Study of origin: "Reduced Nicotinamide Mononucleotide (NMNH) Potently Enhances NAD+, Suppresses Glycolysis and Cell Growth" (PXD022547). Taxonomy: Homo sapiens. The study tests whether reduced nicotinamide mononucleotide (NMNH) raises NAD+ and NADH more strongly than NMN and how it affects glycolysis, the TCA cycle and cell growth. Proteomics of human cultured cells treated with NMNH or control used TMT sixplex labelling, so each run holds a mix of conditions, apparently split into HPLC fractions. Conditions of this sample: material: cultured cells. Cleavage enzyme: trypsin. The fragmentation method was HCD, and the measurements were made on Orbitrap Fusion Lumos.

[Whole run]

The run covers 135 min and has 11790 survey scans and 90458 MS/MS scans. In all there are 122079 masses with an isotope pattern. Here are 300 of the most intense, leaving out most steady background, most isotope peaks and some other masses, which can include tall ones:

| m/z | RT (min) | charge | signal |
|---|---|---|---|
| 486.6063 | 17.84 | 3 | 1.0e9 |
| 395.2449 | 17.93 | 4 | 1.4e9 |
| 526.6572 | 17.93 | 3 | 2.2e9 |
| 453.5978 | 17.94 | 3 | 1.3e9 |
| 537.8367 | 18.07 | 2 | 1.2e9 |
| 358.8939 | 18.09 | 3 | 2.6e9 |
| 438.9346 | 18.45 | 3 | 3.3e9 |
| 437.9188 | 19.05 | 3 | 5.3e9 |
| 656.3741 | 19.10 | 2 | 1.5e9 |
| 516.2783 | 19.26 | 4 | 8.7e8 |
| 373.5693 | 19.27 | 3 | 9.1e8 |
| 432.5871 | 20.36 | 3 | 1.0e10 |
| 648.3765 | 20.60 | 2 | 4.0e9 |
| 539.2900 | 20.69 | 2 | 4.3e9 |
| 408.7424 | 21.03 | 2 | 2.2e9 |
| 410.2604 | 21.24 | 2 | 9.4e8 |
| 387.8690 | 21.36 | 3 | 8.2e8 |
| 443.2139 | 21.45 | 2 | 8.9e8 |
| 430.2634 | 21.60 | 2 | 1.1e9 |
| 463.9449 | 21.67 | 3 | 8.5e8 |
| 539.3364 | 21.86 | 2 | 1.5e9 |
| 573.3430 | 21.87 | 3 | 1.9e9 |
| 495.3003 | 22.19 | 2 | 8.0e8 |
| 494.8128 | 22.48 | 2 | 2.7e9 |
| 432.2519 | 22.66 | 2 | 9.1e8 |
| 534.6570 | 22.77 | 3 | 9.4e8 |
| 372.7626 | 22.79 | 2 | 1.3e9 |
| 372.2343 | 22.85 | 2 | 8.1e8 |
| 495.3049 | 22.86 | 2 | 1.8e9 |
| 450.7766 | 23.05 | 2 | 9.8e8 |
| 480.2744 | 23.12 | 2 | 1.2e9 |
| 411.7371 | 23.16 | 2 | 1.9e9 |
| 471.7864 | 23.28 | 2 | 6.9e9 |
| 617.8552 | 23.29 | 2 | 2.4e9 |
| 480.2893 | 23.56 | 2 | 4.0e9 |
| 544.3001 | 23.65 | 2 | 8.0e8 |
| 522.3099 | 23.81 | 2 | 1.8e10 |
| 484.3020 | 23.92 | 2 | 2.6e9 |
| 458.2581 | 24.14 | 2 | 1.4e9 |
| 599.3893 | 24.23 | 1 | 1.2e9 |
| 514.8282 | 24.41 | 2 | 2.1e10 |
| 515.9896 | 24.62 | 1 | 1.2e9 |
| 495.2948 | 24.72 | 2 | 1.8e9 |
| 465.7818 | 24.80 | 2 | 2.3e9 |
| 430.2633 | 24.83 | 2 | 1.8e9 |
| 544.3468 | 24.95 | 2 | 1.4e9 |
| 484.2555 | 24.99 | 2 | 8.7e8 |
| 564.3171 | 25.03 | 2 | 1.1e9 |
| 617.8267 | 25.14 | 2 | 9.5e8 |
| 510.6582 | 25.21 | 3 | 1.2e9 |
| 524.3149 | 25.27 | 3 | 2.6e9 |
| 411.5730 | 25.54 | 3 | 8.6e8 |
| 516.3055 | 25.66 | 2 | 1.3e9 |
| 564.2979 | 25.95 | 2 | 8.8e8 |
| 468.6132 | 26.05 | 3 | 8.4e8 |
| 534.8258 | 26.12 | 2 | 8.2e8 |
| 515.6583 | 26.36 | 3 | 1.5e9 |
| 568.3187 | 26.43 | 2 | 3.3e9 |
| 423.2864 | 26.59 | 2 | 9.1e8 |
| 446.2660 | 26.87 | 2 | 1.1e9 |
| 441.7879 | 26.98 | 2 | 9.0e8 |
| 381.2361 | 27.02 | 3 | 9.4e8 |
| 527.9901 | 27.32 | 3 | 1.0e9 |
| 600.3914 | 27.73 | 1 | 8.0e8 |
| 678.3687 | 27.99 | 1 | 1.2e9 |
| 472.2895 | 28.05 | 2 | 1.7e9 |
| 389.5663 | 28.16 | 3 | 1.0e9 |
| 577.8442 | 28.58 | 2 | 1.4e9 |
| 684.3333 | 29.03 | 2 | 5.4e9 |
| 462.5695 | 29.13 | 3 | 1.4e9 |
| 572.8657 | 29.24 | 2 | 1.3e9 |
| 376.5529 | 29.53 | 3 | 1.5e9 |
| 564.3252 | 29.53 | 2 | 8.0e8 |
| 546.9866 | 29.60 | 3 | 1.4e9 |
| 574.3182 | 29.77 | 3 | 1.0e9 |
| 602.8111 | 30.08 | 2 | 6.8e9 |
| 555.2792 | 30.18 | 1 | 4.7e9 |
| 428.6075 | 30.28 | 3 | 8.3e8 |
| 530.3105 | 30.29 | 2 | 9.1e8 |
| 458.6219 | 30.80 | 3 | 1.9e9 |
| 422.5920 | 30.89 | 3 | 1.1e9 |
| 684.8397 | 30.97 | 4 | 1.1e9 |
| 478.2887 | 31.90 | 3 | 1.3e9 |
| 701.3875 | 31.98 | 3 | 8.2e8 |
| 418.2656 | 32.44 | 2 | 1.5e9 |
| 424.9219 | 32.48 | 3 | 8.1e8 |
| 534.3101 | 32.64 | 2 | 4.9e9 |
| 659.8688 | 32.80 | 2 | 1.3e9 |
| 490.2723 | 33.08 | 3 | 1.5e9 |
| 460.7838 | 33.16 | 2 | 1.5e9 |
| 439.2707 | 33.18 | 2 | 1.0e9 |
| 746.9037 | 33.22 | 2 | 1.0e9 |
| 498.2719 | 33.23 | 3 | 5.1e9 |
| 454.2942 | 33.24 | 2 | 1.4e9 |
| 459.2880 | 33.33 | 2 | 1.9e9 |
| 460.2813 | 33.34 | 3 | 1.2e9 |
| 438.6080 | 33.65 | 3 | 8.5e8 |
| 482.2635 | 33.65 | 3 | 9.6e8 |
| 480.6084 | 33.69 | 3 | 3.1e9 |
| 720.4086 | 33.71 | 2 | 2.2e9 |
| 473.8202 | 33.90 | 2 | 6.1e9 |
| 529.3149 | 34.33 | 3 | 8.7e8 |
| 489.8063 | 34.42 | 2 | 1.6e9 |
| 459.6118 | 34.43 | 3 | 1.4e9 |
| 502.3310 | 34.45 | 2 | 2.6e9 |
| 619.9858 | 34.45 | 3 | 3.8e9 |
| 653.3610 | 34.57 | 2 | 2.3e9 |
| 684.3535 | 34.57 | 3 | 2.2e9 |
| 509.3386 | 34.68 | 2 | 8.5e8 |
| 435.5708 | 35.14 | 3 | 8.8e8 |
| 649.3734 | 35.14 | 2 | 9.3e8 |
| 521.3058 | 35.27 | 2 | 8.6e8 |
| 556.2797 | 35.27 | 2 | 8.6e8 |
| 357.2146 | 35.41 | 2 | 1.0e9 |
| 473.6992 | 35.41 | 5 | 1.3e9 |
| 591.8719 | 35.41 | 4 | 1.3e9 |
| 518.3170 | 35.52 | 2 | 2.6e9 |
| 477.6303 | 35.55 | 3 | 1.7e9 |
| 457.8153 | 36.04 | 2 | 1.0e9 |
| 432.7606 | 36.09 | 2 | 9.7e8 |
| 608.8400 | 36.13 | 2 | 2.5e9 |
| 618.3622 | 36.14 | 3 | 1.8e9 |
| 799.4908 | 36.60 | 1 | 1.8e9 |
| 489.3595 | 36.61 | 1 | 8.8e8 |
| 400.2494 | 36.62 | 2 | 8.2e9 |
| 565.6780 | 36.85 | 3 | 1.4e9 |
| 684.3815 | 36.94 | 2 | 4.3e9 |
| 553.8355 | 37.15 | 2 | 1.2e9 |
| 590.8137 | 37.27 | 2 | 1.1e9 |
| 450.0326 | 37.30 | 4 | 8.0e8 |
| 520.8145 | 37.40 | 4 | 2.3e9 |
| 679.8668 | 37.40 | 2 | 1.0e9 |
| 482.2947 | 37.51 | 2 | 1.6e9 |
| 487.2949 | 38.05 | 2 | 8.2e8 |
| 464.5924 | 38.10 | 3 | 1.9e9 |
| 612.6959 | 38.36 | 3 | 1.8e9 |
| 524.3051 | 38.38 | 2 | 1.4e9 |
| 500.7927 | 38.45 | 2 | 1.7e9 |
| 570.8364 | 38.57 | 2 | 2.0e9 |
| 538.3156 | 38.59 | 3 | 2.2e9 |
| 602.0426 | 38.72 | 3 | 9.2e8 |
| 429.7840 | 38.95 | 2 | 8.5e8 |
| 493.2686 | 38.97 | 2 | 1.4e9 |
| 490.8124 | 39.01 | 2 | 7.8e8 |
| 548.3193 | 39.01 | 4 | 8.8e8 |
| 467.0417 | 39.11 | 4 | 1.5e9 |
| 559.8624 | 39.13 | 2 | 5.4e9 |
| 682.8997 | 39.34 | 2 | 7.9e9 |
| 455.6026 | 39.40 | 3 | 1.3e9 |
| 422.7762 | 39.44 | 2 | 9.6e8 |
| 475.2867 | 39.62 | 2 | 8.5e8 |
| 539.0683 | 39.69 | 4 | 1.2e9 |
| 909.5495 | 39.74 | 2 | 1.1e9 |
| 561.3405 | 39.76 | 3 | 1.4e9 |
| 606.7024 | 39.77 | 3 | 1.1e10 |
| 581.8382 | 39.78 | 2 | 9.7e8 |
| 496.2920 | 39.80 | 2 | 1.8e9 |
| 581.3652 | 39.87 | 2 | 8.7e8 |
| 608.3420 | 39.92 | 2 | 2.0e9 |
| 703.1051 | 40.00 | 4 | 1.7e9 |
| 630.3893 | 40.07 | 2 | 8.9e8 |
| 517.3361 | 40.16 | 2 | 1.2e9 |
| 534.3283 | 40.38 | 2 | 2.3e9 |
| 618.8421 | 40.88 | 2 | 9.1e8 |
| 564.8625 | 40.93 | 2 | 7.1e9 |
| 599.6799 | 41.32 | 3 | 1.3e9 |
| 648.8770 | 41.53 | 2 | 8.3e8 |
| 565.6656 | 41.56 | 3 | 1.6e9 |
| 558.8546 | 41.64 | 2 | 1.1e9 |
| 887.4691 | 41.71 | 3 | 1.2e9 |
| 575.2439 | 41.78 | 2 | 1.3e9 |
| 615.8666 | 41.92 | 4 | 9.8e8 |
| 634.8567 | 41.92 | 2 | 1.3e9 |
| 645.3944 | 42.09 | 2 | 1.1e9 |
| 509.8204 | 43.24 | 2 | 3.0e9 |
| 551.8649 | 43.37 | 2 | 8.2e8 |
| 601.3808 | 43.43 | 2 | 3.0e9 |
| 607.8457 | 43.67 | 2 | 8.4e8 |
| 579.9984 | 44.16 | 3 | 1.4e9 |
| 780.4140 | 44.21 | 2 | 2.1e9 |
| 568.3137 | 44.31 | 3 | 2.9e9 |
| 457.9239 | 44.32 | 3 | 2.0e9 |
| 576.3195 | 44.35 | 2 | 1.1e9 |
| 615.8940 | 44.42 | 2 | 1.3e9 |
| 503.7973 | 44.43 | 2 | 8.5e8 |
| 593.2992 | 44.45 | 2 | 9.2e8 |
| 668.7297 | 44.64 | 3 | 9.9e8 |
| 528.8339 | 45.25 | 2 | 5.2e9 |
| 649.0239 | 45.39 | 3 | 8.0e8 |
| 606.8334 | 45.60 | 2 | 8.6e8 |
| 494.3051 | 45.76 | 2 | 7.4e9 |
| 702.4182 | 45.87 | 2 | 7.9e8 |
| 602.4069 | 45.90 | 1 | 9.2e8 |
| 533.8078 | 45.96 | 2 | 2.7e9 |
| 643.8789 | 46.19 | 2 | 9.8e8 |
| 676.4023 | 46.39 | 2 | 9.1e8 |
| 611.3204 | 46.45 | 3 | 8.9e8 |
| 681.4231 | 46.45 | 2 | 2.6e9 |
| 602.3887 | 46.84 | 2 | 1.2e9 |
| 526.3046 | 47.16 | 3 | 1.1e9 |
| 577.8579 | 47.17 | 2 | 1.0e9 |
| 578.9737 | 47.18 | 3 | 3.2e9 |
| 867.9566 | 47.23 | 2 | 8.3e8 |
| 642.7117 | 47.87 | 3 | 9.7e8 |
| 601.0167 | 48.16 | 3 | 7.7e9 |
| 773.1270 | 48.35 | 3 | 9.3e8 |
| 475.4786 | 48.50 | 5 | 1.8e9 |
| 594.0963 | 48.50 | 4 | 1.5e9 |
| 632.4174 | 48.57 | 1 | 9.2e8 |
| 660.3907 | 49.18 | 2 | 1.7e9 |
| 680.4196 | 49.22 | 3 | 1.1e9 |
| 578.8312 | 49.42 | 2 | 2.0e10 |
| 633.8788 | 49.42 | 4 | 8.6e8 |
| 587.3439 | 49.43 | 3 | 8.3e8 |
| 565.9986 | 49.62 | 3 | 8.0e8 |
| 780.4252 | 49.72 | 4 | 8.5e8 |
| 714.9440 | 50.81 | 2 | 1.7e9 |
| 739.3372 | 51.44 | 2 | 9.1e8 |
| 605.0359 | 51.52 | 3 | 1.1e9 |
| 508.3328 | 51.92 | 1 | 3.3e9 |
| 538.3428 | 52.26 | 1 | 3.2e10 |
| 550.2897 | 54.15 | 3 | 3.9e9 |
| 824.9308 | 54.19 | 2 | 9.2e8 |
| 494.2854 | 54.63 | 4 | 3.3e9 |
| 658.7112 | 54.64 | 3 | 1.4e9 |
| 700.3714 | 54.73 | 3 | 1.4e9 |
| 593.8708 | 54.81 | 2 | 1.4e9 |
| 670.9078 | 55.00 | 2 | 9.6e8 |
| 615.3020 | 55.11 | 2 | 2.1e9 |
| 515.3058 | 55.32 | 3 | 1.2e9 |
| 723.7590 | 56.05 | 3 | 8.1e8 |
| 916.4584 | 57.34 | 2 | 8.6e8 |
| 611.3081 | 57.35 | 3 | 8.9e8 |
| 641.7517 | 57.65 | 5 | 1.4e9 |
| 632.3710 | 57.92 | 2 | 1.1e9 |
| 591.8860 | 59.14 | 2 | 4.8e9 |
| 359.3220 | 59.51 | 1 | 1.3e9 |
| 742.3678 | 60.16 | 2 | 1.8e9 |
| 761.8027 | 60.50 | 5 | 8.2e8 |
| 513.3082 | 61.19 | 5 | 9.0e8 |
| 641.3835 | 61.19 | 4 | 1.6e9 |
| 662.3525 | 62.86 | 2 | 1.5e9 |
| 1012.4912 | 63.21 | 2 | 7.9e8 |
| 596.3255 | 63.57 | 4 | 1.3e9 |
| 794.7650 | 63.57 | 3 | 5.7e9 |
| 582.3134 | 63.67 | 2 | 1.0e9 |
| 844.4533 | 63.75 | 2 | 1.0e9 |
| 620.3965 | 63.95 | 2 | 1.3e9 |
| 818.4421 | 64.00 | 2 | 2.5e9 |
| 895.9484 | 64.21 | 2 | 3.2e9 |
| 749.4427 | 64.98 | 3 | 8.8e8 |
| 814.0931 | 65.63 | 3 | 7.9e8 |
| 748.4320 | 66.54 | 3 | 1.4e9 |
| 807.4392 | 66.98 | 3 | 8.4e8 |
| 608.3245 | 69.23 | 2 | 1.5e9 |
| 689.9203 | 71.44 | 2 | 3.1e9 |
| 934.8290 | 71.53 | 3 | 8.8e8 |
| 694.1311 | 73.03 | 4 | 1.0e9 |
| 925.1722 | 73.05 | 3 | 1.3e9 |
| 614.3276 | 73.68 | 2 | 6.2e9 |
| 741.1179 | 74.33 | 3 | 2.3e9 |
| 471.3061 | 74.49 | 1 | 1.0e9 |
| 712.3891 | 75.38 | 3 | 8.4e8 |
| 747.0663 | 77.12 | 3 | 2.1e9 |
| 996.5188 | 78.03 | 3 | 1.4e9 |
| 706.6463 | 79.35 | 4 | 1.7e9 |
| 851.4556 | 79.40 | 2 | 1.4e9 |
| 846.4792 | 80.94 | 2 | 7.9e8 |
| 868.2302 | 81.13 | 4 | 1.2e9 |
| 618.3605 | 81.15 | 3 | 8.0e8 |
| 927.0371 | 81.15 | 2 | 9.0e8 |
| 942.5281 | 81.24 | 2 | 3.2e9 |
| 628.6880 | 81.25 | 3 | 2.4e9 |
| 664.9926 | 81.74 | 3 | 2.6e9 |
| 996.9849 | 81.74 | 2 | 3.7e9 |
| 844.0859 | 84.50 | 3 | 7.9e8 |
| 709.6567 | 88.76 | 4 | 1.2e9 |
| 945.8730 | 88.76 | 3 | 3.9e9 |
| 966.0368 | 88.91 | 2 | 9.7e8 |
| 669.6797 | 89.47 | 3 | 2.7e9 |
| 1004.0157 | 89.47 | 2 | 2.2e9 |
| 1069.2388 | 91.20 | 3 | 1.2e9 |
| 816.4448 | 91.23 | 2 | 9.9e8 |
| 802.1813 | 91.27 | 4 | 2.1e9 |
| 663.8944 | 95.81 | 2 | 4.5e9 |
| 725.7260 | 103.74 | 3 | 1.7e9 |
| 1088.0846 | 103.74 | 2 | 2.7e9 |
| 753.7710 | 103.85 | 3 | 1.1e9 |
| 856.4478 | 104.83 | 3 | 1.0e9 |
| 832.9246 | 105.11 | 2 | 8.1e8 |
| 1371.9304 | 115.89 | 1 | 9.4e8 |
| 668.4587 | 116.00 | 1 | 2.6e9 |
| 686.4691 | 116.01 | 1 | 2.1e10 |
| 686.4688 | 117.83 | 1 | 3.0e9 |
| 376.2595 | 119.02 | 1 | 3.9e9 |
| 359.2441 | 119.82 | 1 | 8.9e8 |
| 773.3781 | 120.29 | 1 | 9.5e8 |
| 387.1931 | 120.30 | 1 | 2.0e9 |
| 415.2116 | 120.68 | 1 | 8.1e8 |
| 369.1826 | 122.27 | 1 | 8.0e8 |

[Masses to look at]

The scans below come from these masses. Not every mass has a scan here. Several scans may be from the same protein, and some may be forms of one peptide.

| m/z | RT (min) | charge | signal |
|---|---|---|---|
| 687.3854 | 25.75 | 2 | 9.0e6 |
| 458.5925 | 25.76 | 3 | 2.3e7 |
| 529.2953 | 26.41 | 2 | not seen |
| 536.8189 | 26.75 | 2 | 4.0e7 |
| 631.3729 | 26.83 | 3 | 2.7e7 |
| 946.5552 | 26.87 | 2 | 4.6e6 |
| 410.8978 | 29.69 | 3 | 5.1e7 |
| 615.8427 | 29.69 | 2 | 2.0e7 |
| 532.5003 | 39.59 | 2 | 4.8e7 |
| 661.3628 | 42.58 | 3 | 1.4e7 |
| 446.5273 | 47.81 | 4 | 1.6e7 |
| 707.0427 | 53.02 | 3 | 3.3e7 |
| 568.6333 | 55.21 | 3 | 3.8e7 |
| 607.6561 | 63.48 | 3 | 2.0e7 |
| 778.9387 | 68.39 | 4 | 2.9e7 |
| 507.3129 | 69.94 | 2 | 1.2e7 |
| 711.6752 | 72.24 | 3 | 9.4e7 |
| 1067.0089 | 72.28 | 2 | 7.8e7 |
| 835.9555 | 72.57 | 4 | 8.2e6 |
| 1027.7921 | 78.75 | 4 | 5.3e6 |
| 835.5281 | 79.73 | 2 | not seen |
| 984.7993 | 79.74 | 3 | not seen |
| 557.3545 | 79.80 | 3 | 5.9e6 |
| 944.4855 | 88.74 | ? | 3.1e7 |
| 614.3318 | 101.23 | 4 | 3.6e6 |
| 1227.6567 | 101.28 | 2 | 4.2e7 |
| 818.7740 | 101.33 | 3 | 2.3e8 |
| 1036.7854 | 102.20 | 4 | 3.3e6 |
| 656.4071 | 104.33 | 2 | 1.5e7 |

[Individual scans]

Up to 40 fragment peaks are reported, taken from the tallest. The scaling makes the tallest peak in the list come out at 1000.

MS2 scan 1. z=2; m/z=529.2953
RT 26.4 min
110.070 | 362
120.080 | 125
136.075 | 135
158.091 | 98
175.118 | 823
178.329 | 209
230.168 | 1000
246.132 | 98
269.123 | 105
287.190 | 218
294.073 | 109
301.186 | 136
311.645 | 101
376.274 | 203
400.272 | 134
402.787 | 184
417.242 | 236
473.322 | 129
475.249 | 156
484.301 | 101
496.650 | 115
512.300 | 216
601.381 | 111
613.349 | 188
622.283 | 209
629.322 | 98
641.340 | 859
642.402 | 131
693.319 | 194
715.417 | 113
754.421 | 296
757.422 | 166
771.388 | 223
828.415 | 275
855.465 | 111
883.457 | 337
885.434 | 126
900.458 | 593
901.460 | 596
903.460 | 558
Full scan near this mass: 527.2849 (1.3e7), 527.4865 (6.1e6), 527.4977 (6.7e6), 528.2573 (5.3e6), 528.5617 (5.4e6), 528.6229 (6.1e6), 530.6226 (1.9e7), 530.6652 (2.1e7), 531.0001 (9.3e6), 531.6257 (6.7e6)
ID: (tmt)-GPGAELER, 98%
Protein: BLOC-2 complex member HPS6 (HPS6, Q86YV9)
Annotated peaks:
158.091,y(1)-NH3
175.118,y(1)
230.168,intact tag
287.190,b(1)
417.242,y(3)
484.301,a(4)
512.300,b(4)
613.349,a(5)
641.340,b(5)
754.421,b(6)
771.388,y(7)
855.465,a(7)
883.457,b(7)

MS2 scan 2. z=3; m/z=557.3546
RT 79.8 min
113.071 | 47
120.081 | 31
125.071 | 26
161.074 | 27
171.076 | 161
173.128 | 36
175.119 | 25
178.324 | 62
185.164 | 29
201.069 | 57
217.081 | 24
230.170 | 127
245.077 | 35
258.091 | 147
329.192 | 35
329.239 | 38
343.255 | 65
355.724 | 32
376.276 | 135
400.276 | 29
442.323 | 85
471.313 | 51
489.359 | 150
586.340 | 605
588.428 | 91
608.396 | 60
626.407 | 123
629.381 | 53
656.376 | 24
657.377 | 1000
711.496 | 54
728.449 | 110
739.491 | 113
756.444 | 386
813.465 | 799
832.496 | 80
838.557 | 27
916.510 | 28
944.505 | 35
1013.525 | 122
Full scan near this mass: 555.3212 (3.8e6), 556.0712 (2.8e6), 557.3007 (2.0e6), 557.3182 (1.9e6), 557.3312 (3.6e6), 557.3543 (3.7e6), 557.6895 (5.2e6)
ID: (tmt)-VLPSIVN(deam)EVLK(tmt), 95%
Protein: Prohibitin-2 (PHB2, Q99623)
Annotated peaks:
230.170,intact tag
329.239,b(1)
376.276,y(1)
442.323,b(2)
489.359,y(2)
588.428,y(3)
608.396,b(4)-H2O
626.407,b(4)
711.496,a(5)
739.491,b(5)
832.496,y(5)
838.557,b(6)

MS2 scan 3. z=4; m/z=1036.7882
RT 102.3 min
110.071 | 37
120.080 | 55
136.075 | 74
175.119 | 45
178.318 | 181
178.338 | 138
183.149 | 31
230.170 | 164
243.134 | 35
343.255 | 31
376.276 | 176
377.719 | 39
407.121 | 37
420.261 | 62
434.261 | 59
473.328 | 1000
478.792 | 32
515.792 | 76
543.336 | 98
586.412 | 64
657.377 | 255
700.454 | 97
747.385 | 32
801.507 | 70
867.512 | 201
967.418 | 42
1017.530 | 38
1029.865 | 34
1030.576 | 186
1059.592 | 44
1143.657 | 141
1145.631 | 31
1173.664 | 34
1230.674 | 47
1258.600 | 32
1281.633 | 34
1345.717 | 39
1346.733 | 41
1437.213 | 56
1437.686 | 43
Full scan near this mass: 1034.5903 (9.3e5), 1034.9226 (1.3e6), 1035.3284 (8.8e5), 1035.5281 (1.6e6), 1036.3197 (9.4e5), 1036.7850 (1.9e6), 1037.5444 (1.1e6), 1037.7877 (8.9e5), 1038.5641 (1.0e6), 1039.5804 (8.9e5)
ID: no reliable match

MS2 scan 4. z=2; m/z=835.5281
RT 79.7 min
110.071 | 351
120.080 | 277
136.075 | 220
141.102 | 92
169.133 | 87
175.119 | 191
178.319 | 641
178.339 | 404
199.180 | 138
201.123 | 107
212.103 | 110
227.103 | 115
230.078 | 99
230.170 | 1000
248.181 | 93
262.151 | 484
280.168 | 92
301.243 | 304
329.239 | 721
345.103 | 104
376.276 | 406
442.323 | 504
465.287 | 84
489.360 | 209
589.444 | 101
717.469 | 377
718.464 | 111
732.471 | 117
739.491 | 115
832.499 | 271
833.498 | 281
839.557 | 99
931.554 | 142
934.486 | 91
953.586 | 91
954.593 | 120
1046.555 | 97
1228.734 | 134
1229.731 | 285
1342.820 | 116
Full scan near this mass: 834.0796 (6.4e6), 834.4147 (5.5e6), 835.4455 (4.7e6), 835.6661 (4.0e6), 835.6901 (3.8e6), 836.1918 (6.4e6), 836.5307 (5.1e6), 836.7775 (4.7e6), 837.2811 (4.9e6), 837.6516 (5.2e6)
Same neutral mass as scan 2, in a different charge state and at about the same time. The peaks in common include that scan's b(1), b(2), b(5), y(1), y(2) and y(5).
ID: (tmt)-VLPSIVN(deam)EVLK(tmt), 99%
Protein: Prohibitin-2 (PHB2, Q99623)
Annotated peaks:
230.170,intact tag
301.243,a(1)
329.239,b(1)
376.276,y(1)
442.323,b(2)
489.360,y(2)
717.469,y(4)
739.491,b(5)
832.499,y(5)
833.498,y(5) 13C
953.586,b(7)
1228.734,y(9)

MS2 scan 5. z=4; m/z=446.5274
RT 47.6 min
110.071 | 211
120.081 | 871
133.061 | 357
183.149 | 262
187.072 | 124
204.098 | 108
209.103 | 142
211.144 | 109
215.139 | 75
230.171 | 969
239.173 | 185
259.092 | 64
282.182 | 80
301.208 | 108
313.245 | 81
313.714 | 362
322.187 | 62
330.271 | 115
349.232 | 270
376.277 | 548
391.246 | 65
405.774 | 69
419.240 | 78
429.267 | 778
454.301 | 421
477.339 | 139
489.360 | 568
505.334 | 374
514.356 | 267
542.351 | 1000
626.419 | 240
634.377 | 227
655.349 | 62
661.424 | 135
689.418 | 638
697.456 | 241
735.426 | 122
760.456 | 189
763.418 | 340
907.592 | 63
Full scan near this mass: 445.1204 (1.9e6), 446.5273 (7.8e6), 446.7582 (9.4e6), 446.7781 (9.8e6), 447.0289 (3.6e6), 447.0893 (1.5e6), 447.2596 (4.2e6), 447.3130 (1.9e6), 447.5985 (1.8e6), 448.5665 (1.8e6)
ID: K(tmt)FEEIPIAHIK(tmt), 99%
Protein: Small ribosomal subunit protein uS11m (MRPS11, P82912)
Annotated peaks:
110.071,immonium H
120.081,immonium F
183.149,internal IP-CO
209.103,internal AH
211.144,internal IP
230.171,intact tag
259.092,internal EE
282.182,internal PIA
313.714,y(3) 2+
322.187,internal IAH
330.271,a(1)
349.232,y(4) 2+
376.277,y(1)
405.774,y(5) 2+
419.240,internal PIAH
454.301,y(6) 2+
477.339,a(2)
489.360,y(2)
505.334,b(2)
626.419,y(3)
634.377,b(3)
697.456,y(4)
735.426,a(4)
763.418,b(4)
907.592,y(6)

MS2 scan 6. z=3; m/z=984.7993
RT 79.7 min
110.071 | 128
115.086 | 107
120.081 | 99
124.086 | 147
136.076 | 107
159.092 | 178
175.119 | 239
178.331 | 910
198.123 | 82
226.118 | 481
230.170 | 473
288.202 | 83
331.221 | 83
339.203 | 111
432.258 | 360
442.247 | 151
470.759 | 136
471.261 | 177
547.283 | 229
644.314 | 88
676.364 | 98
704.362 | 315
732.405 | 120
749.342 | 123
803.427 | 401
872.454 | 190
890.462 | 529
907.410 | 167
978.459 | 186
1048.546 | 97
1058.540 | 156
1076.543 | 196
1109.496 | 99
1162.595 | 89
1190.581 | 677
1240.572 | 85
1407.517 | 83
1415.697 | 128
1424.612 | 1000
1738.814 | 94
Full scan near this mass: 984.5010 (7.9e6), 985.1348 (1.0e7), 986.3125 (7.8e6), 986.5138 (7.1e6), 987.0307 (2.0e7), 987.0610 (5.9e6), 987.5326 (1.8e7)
ID: (tmt)-TVNC(cam)VSWNPQIPSMMASASDDGTVR, 99%
Protein: WD repeat-containing protein 26 (WDR26, Q9H7D7)
Annotated peaks:
159.092,immonium W
175.119,y(1)
198.123,internal PQ-CO
226.118,internal PQ
230.170,intact tag
331.221,b(1)
339.203,internal PQI
432.258,y(4)
547.283,y(5)
676.364,a(4)
704.362,b(4)
749.342,y(7)
803.427,b(5)
872.454,b(6)-H2O
890.462,b(6)
907.410,y(9)
978.459,y(10)
1048.546,a(7)
1058.540,b(7)-H2O
1076.543,b(7)
1109.496,y(11)
1162.595,a(8)
1190.581,b(8)
1415.697,b(10)
1424.612,y(14)

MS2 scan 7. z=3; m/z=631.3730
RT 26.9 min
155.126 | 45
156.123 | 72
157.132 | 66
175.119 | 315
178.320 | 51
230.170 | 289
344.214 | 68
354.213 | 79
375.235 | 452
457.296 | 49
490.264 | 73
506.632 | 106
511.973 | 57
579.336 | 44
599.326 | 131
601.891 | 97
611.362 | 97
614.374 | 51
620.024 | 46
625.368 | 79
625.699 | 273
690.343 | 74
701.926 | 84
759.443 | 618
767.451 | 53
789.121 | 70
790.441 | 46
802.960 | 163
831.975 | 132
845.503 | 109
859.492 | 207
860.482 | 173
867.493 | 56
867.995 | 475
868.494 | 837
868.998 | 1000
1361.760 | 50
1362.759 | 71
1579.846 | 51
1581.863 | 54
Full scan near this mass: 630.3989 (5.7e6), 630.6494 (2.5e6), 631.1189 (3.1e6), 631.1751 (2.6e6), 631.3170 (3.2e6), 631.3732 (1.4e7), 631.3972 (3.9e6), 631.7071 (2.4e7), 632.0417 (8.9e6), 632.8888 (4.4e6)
ID: (tmt)-EK(tmt)K(tmt)EAEDSLR, 99%
Protein: Asparagine--tRNA ligase, cytoplasmic (NARS1, O43776)
Annotated peaks:
175.119,y(1)
230.170,intact tag
375.235,y(3)
490.264,y(4)
511.973,y(9) 3+
601.891,b(4) 2+
625.368,p-H2O 3+
625.699,p-NH3 3+
690.343,y(6)
701.926,b(6) 2+
759.443,b(7) 2+
767.451,y(9) 2+
802.960,b(8) 2+
859.492,b(9) 2+

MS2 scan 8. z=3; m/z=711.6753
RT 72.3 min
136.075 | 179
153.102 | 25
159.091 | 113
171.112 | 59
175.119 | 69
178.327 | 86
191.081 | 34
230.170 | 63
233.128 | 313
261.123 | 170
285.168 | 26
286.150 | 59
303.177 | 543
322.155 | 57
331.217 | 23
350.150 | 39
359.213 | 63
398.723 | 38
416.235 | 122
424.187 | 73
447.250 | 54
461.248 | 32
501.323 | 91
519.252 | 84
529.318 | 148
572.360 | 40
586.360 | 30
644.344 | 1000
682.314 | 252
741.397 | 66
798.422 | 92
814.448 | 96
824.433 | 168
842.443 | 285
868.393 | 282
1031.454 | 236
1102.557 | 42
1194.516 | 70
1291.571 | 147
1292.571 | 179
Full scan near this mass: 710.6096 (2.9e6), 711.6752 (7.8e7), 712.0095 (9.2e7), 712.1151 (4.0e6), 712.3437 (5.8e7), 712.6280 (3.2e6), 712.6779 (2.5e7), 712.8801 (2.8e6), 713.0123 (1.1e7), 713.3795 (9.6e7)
ID: (tmt)-EGIDPTPYYWYTDQR, 99%
Protein: Asparagine--tRNA ligase, cytoplasmic (NARS1, O43776)
Annotated peaks:
136.075,immonium Y
159.091,immonium W
171.112,internal GI
175.119,y(1)
230.170,intact tag
233.128,internal PY-CO
261.123,internal PY
285.168,y(2)-H2O
286.150,y(2)-NH3
303.177,y(2)
322.155,internal YW-CO
331.217,a(1)
350.150,internal YW
359.213,b(1)
416.235,b(2)
424.187,internal PYY
501.323,a(3)
519.252,y(4)
529.318,b(3)
644.344,b(4)
682.314,y(5)
741.397,b(5)
814.448,a(6)
824.433,b(6)-H2O
842.443,b(6)
868.393,y(6)
1031.454,y(7)
1102.557,b(8)
1194.516,y(8)
1291.571,y(9)
1292.571,y(9) 13C

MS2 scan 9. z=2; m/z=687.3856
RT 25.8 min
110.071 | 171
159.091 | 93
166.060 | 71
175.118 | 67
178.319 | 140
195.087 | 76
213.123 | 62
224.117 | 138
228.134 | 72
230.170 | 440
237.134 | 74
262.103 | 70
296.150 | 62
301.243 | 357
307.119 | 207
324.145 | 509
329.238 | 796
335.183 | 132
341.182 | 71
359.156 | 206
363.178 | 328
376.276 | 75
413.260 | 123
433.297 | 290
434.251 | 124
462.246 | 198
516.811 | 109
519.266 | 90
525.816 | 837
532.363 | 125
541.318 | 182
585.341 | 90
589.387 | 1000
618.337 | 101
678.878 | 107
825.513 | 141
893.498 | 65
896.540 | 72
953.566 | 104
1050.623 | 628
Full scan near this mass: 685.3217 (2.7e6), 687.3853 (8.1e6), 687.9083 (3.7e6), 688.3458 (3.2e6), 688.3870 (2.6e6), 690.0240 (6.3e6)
ID: WHPGAHVGVGK(tmt), 99%
Protein: Large ribosomal subunit protein bL27m (MRPL27, Q9P0M9)
Annotated peaks:
110.071,immonium H
159.091,immonium W
230.170,intact tag
237.134,internal HV
296.150,a(2)
324.145,b(2)
363.178,internal HPGA
376.276,y(1)
413.260,y(6) 2+
433.297,y(2)
462.246,internal PGAHV
519.266,internal PGAHVG
525.816,y(9) 2+
532.363,y(3)
589.387,y(4)
678.878,p-NH3 2+
825.513,y(6)
896.540,y(7)
953.566,y(8)
1050.623,y(9)

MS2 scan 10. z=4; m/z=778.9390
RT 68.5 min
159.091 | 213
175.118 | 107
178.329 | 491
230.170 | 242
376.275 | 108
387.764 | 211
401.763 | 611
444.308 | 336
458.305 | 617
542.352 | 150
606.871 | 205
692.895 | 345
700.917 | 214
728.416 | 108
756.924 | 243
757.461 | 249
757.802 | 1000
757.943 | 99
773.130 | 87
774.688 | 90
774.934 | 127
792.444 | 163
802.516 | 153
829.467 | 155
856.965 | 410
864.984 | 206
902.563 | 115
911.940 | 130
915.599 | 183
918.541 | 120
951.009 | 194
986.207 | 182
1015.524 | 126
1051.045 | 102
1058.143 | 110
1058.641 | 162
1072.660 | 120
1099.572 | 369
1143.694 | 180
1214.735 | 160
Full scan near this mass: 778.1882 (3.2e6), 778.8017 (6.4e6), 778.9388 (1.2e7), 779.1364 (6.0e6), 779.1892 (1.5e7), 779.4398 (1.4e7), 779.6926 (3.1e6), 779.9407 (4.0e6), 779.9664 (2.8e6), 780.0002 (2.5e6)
ID: (tmt)-K(tmt)SQLPAEGDAGAEWAAAVLK(tmt)QER, 99%
Protein: Mediator of DNA damage checkpoint protein 1 (MDC1, Q14676)
Annotated peaks:
159.091,immonium W
175.118,y(1)
230.170,intact tag
401.763,b(3) 2+
458.305,b(4) 2+
542.352,b(6) 2+
606.871,b(7) 2+
692.895,b(9) 2+
700.917,y(10) 2+
728.416,b(10) 2+
756.924,b(11) 2+
774.688,p-NH3 4+
774.934,p-NH3 4+ 13C
792.444,b(12) 2+
802.516,b(3)
829.467,y(13) 2+
856.965,b(13) 2+
864.984,y(14) 2+
902.563,y(5)
915.599,b(4)
951.009,y(16) 2+
1015.524,y(17) 2+
1051.045,y(18) 2+
1072.660,y(7)
1099.572,y(19) 2+
1143.694,y(8)
1214.735,y(9)

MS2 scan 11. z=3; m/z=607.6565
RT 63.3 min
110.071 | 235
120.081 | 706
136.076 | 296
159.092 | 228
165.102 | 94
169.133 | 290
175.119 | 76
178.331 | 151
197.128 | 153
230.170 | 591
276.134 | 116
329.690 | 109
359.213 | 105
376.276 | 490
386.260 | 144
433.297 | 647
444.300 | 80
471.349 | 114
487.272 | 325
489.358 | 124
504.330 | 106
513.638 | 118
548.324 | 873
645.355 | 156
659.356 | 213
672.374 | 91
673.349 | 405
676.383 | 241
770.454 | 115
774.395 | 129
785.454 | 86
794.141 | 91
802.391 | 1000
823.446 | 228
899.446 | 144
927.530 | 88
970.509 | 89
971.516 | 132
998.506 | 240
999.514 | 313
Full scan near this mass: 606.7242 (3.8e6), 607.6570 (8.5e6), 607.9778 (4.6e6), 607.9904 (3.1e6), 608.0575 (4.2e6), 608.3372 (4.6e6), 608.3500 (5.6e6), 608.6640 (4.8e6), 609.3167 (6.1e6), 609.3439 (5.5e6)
ID: (tmt)-EQWEPVFQN(deam)GK(tmt), 99%
Protein: Protein FRG1 (FRG1, Q14331)
Annotated peaks:
120.081,immonium F
159.092,immonium W
169.133,internal PV-CO
197.128,internal PV
230.170,intact tag
276.134,internal FQ
359.213,b(1)
376.276,y(1)
433.297,y(2)
487.272,b(2)
548.324,y(3)
645.355,a(3)
659.356,y(4)-NH3
673.349,b(3)
676.383,y(4)
774.395,a(4)
802.391,b(4)
823.446,y(5)
899.446,b(5)
998.506,b(6)

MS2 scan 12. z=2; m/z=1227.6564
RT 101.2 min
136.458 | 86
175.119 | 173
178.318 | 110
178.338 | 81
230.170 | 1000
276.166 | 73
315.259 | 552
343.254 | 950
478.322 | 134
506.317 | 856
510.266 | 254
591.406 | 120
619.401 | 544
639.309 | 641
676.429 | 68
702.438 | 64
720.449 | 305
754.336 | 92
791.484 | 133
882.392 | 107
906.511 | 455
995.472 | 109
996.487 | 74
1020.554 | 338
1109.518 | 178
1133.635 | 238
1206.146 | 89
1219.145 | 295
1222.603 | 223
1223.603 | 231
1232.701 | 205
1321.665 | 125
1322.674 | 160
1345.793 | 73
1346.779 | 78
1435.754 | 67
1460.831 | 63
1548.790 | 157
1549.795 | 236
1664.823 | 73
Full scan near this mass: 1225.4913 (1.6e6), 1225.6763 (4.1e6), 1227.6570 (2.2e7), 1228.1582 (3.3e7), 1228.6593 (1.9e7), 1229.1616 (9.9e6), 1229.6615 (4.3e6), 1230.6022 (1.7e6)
ID: (tmt)-IYLTADNLVLNLQDESFTR, 99%
Protein: Prohibitin-2 (PHB2, Q99623)
Annotated peaks:
175.119,y(1)
230.170,intact tag
276.166,y(2)
315.259,a(1)
343.254,b(1)
478.322,a(2)
506.317,b(2)
510.266,y(4)
591.406,a(3)
619.401,b(3)
639.309,y(5)
702.438,b(4)-H2O
720.449,b(4)
754.336,y(6)
791.484,b(5)
882.392,y(7)
906.511,b(6)
995.472,y(8)
1020.554,b(7)
1109.518,y(9)
1133.635,b(8)
1219.145,p-NH3 2+
1222.603,y(10)
1223.603,y(10) 13C
1232.701,b(9)
1321.665,y(11)
1322.674,y(11) 13C
1345.793,b(10)
1548.790,y(13)
1549.795,y(13) 13C

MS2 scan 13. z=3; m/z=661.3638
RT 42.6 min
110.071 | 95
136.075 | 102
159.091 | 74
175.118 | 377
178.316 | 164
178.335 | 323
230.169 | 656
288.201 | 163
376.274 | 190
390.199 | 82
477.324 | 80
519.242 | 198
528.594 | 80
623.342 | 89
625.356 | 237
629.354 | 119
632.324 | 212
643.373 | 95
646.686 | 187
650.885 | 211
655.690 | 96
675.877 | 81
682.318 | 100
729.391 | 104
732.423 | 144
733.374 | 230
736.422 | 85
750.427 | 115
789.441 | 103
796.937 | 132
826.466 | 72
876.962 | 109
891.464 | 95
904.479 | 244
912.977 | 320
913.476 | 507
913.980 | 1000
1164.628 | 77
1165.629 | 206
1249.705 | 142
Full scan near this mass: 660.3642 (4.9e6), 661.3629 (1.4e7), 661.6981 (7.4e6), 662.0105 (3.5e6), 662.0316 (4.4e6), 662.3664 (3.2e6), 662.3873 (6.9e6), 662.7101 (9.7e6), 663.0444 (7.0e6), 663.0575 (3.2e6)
ID: (tmt)-C(cam)ELTPLK(tmt)YNTER, 99%
Protein: WD repeat-containing protein 26 (WDR26, Q9H7D7)
Annotated peaks:
136.075,immonium Y
175.118,y(1)
230.169,intact tag
390.199,b(1)
519.242,b(2)
625.356,y(8) 2+
632.324,b(3)
650.885,b(7) 2+
655.690,p-NH3 3+
675.877,y(9) 2+
682.318,y(5)
732.423,b(8) 2+
733.374,b(4)
789.441,b(9) 2+
796.937,y(11) 2+
904.479,b(11) 2+
1249.705,y(8)

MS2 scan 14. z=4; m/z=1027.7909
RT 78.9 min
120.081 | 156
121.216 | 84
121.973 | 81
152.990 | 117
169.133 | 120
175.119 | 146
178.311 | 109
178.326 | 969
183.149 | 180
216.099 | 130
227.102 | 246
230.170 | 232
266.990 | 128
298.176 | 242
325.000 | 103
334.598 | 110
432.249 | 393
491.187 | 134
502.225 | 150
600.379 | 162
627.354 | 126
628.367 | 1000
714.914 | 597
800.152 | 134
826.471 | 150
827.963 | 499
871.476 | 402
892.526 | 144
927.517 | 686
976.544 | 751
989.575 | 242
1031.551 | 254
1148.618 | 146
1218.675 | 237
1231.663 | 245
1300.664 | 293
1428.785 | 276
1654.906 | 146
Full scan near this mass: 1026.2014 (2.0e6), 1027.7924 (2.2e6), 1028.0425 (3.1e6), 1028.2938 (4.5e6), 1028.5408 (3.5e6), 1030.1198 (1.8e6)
ID: (tmt)-AMPVPTTPEFQSPVTTDQPISPEPITQPSC(cam)IK(tmt)R, 90%
Protein: Mediator of DNA damage checkpoint protein 1 (MDC1, Q14676)
Annotated peaks:
120.081,immonium F
175.119,y(1)
216.099,internal QS
227.102,internal PE
230.170,intact tag
298.176,y(5) 3+
432.249,b(2)
628.367,b(4)
714.914,y(10) 2+
826.471,b(6)
827.963,y(12) 2+
871.476,y(13) 2+
892.526,y(5)
927.517,b(7)
976.544,y(15) 2+
989.575,y(6)
1031.551,y(16)-H2O 2+
1148.618,y(18) 2+
1218.675,y(8)
1300.664,b(10)
1654.906,y(12)

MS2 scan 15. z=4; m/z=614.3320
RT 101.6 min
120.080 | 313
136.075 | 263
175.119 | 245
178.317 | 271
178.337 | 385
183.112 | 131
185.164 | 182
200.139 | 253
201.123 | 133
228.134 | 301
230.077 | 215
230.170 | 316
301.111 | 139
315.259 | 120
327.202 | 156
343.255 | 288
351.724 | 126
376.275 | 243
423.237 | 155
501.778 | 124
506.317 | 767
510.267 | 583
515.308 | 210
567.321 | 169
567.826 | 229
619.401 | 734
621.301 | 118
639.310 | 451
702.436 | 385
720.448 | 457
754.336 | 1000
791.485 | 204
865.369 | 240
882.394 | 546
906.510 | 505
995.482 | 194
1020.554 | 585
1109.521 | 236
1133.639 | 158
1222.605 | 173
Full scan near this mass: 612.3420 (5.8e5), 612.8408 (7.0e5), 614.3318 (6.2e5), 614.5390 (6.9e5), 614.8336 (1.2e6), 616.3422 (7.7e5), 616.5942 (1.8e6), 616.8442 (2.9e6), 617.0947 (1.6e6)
The same neutral mass as scan 12, at another charge and at about the same time. The peaks in common include scan 12's y(1), y(4), y(5), y(6), y(7), y(8), y(9) and y(10).
ID: (tmt)-IYLTADNLVLNLQDESFTR, 99%
Protein: Prohibitin-2 (PHB2, Q99623)
Annotated peaks:
120.080,immonium F
136.075,immonium Y
175.119,y(1)
200.139,internal NL-CO
228.134,internal NL
230.077,internal DN
230.170,intact tag
315.259,a(1)
327.202,internal NLV
343.255,b(1)
423.237,y(3)
506.317,b(2)
510.267,y(4)
619.401,b(3)
621.301,y(5)-H2O
639.310,y(5)
702.436,b(4)-H2O
720.448,b(4)
754.336,y(6)
791.485,b(5)
865.369,y(7)-NH3
882.394,y(7)
906.510,b(6)
995.482,y(8)
1020.554,b(7)
1109.521,y(9)
1133.639,b(8)
1222.605,y(10)

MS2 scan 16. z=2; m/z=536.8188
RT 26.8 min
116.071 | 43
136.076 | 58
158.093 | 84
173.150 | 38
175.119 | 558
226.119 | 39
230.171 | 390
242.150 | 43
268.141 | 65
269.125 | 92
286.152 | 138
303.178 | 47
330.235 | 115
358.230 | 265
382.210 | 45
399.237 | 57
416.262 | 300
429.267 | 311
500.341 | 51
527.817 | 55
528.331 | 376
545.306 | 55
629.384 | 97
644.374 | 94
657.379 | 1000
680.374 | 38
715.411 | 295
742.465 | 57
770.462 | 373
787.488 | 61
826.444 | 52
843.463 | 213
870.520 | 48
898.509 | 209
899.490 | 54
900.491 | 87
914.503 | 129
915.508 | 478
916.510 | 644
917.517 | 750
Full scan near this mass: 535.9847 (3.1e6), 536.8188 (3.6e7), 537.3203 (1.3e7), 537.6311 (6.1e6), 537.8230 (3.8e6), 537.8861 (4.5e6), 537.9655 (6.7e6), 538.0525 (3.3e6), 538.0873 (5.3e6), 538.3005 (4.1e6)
ID: (tmt)-QAVELQR, 99%
Protein: WD repeat-containing protein 26 (WDR26, Q9H7D7)
Annotated peaks:
158.093,y(1)-NH3
175.119,y(1)
230.171,intact tag
242.150,internal LQ
286.152,y(2)-NH3
303.178,y(2)
330.235,a(1)
358.230,b(1)
399.237,y(3)-NH3
416.262,y(3)
429.267,b(2)
500.341,a(3)
527.817,p-H2O 2+
528.331,b(3)
545.306,y(4)
629.384,a(4)
644.374,y(5)
657.379,b(4)
715.411,y(6)
742.465,a(5)
770.462,b(5)

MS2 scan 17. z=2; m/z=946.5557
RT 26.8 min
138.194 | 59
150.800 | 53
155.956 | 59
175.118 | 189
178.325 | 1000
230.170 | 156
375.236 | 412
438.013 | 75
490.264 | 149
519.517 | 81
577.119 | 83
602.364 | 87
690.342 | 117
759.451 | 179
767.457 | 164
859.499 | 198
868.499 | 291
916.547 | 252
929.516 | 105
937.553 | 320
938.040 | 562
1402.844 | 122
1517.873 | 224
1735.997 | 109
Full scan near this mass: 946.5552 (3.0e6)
Same neutral mass as scan 7, in a different charge state and at about the same time. The peaks in common include scan 7's b(7) 2+, b(9) 2+, y(1), y(3), y(4), y(6) and y(9) 2+.
ID: (tmt)-EK(tmt)K(tmt)EAEDSLR, 98%
Protein: Asparagine--tRNA ligase, cytoplasmic (NARS1, O43776)
Annotated peaks:
175.118,y(1)
230.170,intact tag
375.236,y(3)
490.264,y(4)
690.342,y(6)
759.451,b(7) 2+
767.457,y(9) 2+
859.499,b(9) 2+
937.553,p-H2O 2+
938.040,p-NH3 2+
1402.844,b(6)
1517.873,b(7)

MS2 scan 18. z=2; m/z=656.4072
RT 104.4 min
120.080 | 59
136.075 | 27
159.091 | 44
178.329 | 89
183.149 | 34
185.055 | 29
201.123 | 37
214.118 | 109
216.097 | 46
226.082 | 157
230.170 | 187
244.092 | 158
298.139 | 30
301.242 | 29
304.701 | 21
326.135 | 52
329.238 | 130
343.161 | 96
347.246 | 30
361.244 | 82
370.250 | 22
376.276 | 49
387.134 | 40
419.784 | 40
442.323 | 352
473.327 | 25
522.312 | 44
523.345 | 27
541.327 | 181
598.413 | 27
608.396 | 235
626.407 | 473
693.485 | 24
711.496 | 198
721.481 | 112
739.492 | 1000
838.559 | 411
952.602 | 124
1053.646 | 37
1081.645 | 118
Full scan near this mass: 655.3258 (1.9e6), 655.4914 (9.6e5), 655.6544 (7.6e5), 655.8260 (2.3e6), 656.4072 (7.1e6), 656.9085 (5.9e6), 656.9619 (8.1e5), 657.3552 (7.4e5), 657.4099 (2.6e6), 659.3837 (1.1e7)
Relative to scan 4, this peptide measures about 358.24 Da lighter. Recurring here: scan 4's b(1), b(2) and b(5).
ID: (tmt)-VLPSIVNEVL, 99%
Protein: Prohibitin-2 (PHB2, Q99623)
Annotated peaks:
201.123,internal SI
214.118,internal VN
216.097,internal NE-CO
226.082,internal NE-H2O
230.170,intact tag
244.092,internal NE
301.242,a(1)
329.238,b(1)
343.161,internal VNE
442.323,b(2)
598.413,a(4)
608.396,b(4)-H2O
626.407,b(4)
711.496,a(5)
721.481,b(5)-H2O
739.492,b(5)
838.559,b(6)
952.602,b(7)
1053.646,a(8)
1081.645,b(8)

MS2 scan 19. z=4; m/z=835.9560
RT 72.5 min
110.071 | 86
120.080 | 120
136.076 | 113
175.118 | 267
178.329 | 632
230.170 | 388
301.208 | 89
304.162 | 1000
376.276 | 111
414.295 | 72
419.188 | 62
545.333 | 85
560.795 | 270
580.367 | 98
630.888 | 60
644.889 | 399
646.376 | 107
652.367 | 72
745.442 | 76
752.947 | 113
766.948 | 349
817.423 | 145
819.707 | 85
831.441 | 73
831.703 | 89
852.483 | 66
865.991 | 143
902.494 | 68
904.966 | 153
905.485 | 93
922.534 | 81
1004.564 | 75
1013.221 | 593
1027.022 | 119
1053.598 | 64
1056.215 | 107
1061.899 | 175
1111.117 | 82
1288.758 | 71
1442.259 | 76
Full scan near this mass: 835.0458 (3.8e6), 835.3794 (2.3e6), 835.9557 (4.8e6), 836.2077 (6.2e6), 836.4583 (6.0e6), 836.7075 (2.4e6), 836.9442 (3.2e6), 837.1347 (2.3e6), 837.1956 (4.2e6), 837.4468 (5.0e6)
ID: (tmt)-ALMTVGK(tmt)EPFPTIYVDSQK(tmt)EN(deam)ER, 99%
Protein: Asparagine--tRNA ligase, cytoplasmic (NARS1, O43776)
Annotated peaks:
120.080,immonium F
136.076,immonium Y
175.118,y(1)
230.170,intact tag
301.208,b(1)
304.162,y(2)
414.295,b(2)
419.188,y(3)
545.333,b(3)
560.795,y(7) 2+
580.367,b(7) 2+
644.889,b(8) 2+
646.376,b(4)
745.442,b(5)
766.948,b(10) 2+
831.441,p-H2O 4+
831.703,p-NH3 4+
865.991,b(12) 2+
904.966,y(13) 2+
905.485,y(5)
922.534,b(13) 2+
1013.221,b(21) 3+
1027.022,y(15) 2+
1053.598,b(15) 2+
1111.117,b(16) 2+
1288.758,b(8)

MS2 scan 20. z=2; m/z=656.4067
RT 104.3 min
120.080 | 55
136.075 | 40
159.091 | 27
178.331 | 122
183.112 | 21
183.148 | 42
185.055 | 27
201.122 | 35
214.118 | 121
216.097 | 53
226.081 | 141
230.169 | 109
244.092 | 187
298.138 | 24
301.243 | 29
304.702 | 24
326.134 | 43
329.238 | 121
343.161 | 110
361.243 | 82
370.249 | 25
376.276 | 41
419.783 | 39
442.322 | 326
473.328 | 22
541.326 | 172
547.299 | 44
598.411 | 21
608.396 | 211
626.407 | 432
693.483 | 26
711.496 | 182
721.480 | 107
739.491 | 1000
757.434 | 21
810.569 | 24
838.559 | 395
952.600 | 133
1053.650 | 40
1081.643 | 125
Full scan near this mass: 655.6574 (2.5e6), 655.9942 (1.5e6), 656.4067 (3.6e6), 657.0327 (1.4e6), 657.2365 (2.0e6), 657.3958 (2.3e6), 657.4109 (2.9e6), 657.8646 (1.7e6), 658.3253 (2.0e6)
Same precursor as scan 18 and at about the same time. Shared peaks include scan 18's b(1), b(2), b(4), b(5), b(6), b(7) and b(8).
ID: (tmt)-VLPSIVNEVL, 99%
Protein: Prohibitin-2 (PHB2, Q99623)
Annotated peaks:
183.112,internal SI-H2O
201.122,internal SI
214.118,internal VN
216.097,internal NE-CO
226.081,internal NE-H2O
230.169,intact tag
244.092,internal NE
301.243,a(1)
329.238,b(1)
343.161,internal VNE
442.322,b(2)
598.411,a(4)
608.396,b(4)-H2O
626.407,b(4)
711.496,a(5)
721.480,b(5)-H2O
739.491,b(5)
810.569,a(6)
838.559,b(6)
952.600,b(7)
1053.650,a(8)
1081.643,b(8)

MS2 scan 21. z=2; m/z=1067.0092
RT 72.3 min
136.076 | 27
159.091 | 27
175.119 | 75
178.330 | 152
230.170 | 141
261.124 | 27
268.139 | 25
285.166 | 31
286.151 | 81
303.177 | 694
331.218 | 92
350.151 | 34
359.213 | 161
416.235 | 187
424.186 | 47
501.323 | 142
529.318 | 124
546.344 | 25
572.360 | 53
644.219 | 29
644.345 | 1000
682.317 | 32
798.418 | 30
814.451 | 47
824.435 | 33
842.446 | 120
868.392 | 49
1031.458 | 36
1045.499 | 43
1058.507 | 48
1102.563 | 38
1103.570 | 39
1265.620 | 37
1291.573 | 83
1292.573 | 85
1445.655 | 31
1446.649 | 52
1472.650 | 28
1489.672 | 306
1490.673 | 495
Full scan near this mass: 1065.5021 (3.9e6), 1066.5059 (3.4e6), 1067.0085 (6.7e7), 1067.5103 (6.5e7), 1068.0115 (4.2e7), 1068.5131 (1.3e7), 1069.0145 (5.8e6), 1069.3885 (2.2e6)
Same neutral mass as scan 8, in a different charge state and at about the same time. Shared peaks include that scan's b(6), b(8), y(1), y(2), y(5), y(6), y(7) and y(9).
ID: (tmt)-EGIDPTPYYWYTDQR, 99%
Protein: Asparagine--tRNA ligase, cytoplasmic (NARS1, O43776)
Annotated peaks:
136.076,immonium Y
159.091,immonium W
175.119,y(1)
230.170,intact tag
261.124,internal PY
285.166,y(2)-H2O
286.151,y(2)-NH3
303.177,y(2)
331.218,a(1)
350.151,internal YW
359.213,b(1)
416.235,b(2)
424.186,internal PYY
501.323,a(3)
529.318,b(3)
644.345,b(4)
682.317,y(5)
814.451,a(6)
824.435,b(6)-H2O
842.446,b(6)
868.392,y(6)
1031.458,y(7)
1102.563,b(8)
1103.570,b(8) 13C
1265.620,b(9)
1291.573,y(9)
1292.573,y(9) 13C
1472.650,y(11)-NH3
1489.672,y(11)
1490.673,y(11) 13C

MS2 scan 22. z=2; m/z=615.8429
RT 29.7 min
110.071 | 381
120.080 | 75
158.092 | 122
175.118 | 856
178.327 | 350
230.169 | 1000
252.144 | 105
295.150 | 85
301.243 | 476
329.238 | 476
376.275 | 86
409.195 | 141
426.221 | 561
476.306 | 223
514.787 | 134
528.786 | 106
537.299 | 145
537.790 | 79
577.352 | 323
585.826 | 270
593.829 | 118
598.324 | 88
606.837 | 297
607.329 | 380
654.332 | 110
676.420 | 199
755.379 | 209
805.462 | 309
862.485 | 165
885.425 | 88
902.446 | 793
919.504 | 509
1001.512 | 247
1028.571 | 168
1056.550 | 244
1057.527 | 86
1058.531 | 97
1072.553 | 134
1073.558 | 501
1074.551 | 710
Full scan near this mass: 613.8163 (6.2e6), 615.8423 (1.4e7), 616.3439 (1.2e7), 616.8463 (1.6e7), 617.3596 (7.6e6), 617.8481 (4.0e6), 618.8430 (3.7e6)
ID: (tmt)-VFTVEGGHR, 99%
Protein: Prohibitin-2 (PHB2, Q99623)
Annotated peaks:
110.071,immonium H
120.080,immonium F
158.092,y(1)-NH3
175.118,y(1)
230.169,intact tag
295.150,y(2)-NH3
301.243,a(1)
329.238,b(1)
409.195,y(4)-NH3
426.221,y(4)
476.306,b(2)
528.786,b(8) 2+
577.352,b(3)
606.837,p-H2O 2+
607.329,p-NH3 2+
654.332,y(6)
676.420,b(4)
755.379,y(7)
805.462,b(5)
862.485,b(6)
885.425,y(8)-NH3
902.446,y(8)
919.504,b(7)

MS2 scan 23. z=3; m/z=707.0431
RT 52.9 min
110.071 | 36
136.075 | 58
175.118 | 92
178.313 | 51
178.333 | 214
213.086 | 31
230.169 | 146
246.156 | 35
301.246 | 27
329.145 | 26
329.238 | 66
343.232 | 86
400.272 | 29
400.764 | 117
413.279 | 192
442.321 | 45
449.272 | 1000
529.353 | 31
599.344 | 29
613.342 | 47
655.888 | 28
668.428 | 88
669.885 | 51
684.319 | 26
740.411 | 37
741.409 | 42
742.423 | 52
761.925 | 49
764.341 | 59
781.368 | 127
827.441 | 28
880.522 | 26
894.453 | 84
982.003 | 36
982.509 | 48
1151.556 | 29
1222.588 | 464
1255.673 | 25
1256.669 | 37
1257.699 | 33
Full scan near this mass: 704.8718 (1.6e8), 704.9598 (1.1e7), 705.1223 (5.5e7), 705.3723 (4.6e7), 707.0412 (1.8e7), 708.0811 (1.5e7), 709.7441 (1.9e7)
ID: (tmt)-VLSRPN(deam)AQELPSMYQR, 99%
Protein: Prohibitin-2 (PHB2, Q99623)
Annotated peaks:
136.075,immonium Y
175.118,y(1)
213.086,internal PN(deam)
230.169,intact tag
301.246,a(1)
329.145,internal AQE
329.238,b(1)
343.232,b(4) 2+
442.321,b(2)
449.272,b(6) 2+
529.353,b(3)
613.342,b(9) 2+
668.428,b(4)-NH3
669.885,b(10) 2+
684.319,y(5)
761.925,b(12) 2+
764.341,y(6)-NH3
781.368,y(6)
827.441,b(13) 2+
894.453,y(7)
1151.556,y(9)
1222.588,y(10)

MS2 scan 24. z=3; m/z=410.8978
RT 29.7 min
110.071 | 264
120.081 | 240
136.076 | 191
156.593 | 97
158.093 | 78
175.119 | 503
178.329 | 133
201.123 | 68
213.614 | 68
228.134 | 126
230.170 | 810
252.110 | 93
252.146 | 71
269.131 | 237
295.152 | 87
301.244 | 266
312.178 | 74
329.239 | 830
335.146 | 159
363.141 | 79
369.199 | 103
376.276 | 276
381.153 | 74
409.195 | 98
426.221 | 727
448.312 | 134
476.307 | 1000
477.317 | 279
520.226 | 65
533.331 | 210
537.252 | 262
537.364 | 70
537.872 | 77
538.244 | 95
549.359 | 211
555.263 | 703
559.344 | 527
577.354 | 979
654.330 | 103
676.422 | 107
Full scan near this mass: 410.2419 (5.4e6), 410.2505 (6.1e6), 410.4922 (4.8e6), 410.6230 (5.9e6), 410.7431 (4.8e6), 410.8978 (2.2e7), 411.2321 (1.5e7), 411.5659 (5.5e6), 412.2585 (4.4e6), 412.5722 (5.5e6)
The same neutral mass as scan 22, in a different charge state and at about the same time. Recurring here: that scan's b(1), b(2), b(3), b(4), y(1), y(4) and y(6).
ID: (tmt)-VFTVEGGHR, 99%
Protein: Prohibitin-2 (PHB2, Q99623)
Annotated peaks:
110.071,immonium H
120.081,immonium F
156.593,y(2) 2+
158.093,y(1)-NH3
175.119,y(1)
201.123,internal TV
213.614,y(4) 2+
230.170,intact tag
252.110,internal GGH
269.131,y(5)-H2O 2+
295.152,y(2)-NH3
301.244,a(1)
312.178,y(2)
329.239,b(1)
369.199,y(3)
381.153,internal EGGH
409.195,y(4)-NH3
426.221,y(4)
448.312,a(2)
476.307,b(2)
537.252,y(5)-H2O
549.359,a(3)
555.263,y(5)
559.344,b(3)-H2O
577.354,b(3)
654.330,y(6)
676.422,b(4)

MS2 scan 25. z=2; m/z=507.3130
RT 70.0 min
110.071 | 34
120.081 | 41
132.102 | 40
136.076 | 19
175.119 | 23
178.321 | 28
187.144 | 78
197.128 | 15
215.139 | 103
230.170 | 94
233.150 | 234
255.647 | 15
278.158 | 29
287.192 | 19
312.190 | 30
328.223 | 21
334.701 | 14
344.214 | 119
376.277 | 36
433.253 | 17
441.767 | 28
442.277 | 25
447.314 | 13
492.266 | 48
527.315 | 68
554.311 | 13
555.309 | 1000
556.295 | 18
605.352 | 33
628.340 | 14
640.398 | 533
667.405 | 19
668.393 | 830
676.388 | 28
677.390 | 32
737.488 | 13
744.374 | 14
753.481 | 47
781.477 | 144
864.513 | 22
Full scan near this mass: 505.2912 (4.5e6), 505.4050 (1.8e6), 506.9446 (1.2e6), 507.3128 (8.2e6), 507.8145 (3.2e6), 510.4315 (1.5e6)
ID: not identified

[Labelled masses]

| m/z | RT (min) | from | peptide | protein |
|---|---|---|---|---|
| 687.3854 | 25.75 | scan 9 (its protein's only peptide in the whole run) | WHPGAHVGVGK(tmt) | MRPL27 (rests on one peptide) |
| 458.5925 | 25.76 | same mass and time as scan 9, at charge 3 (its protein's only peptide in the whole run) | WHPGAHVGVGK(tmt) | MRPL27 (rests on one peptide) |
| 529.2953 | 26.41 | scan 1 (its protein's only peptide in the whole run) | (tmt)-GPGAELER | HPS6 (rests on one peptide) |
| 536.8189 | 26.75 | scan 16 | (tmt)-QAVELQR | WDR26 |
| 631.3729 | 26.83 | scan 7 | (tmt)-EK(tmt)K(tmt)EAEDSLR | NARS1 |
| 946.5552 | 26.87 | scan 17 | (tmt)-EK(tmt)K(tmt)EAEDSLR | NARS1 |
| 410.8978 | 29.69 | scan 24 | (tmt)-VFTVEGGHR | PHB2 |
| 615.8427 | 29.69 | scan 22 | (tmt)-VFTVEGGHR | PHB2 |
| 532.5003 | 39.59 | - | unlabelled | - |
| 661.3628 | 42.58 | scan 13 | (tmt)-C(cam)ELTPLK(tmt)YNTER | WDR26 |
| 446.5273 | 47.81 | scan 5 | K(tmt)FEEIPIAHIK(tmt) | MRPS11 |
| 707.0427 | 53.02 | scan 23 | (tmt)-VLSRPN(deam)AQELPSMYQR | PHB2 |
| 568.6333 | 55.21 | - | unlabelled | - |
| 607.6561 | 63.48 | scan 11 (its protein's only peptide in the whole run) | (tmt)-EQWEPVFQN(deam)GK(tmt) | FRG1 (rests on one peptide) |
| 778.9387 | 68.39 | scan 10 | (tmt)-K(tmt)SQLPAEGDAGAEWAAAVLK(tmt)QER | MDC1 |
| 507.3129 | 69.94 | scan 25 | unlabelled | - |
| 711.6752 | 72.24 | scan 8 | (tmt)-EGIDPTPYYWYTDQR | NARS1 |
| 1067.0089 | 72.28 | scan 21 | (tmt)-EGIDPTPYYWYTDQR | NARS1 |
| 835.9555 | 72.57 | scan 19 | (tmt)-ALMTVGK(tmt)EPFPTIYVDSQK(tmt)EN(deam)ER | NARS1 |
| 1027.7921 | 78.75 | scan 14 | (tmt)-AMPVPTTPEFQSPVTTDQPISPEPITQPSC(cam)IK(tmt)R | MDC1 |
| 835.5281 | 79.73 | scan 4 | (tmt)-VLPSIVN(deam)EVLK(tmt) | PHB2 |
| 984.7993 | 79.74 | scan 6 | (tmt)-TVNC(cam)VSWNPQIPSMMASASDDGTVR | WDR26 |
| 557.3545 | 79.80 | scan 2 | (tmt)-VLPSIVN(deam)EVLK(tmt) | PHB2 |
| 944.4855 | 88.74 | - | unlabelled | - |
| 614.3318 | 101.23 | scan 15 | (tmt)-IYLTADNLVLNLQDESFTR | PHB2 |
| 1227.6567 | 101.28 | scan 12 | (tmt)-IYLTADNLVLNLQDESFTR | PHB2 |
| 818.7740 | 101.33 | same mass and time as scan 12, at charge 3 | (tmt)-IYLTADNLVLNLQDESFTR | PHB2 |
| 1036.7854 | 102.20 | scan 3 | unlabelled | - |
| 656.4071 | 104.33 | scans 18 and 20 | (tmt)-VLPSIVNEVL | PHB2 |

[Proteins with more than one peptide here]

- Scans 2, 4, 12, 15, 18, 20, 22, 23 and 24: 5 peptides of Prohibitin-2 (PHB2, Q99623). These scans cover residues 40-48, 108-123, 132-142 and 271-289 of its 299 residues.
- Scans 6, 13 and 16: 3 peptides of WD repeat-containing protein 26 (WDR26, Q9H7D7). These scans cover residues 238-249, 307-313 and 615-639 of its 661 residues.
- Scans 7, 8, 17, 19 and 21: 3 peptides of Asparagine--tRNA ligase, cytoplasmic (NARS1, O43776). These scans cover residues 32-54, 81-90 and 492-506 of its 548 residues.
- Scans 10 and 14: 2 peptides of Mediator of DNA damage checkpoint protein 1 (MDC1, Q14676). These scans cover residues 597-619 and 1691-1723 of its 2089 residues.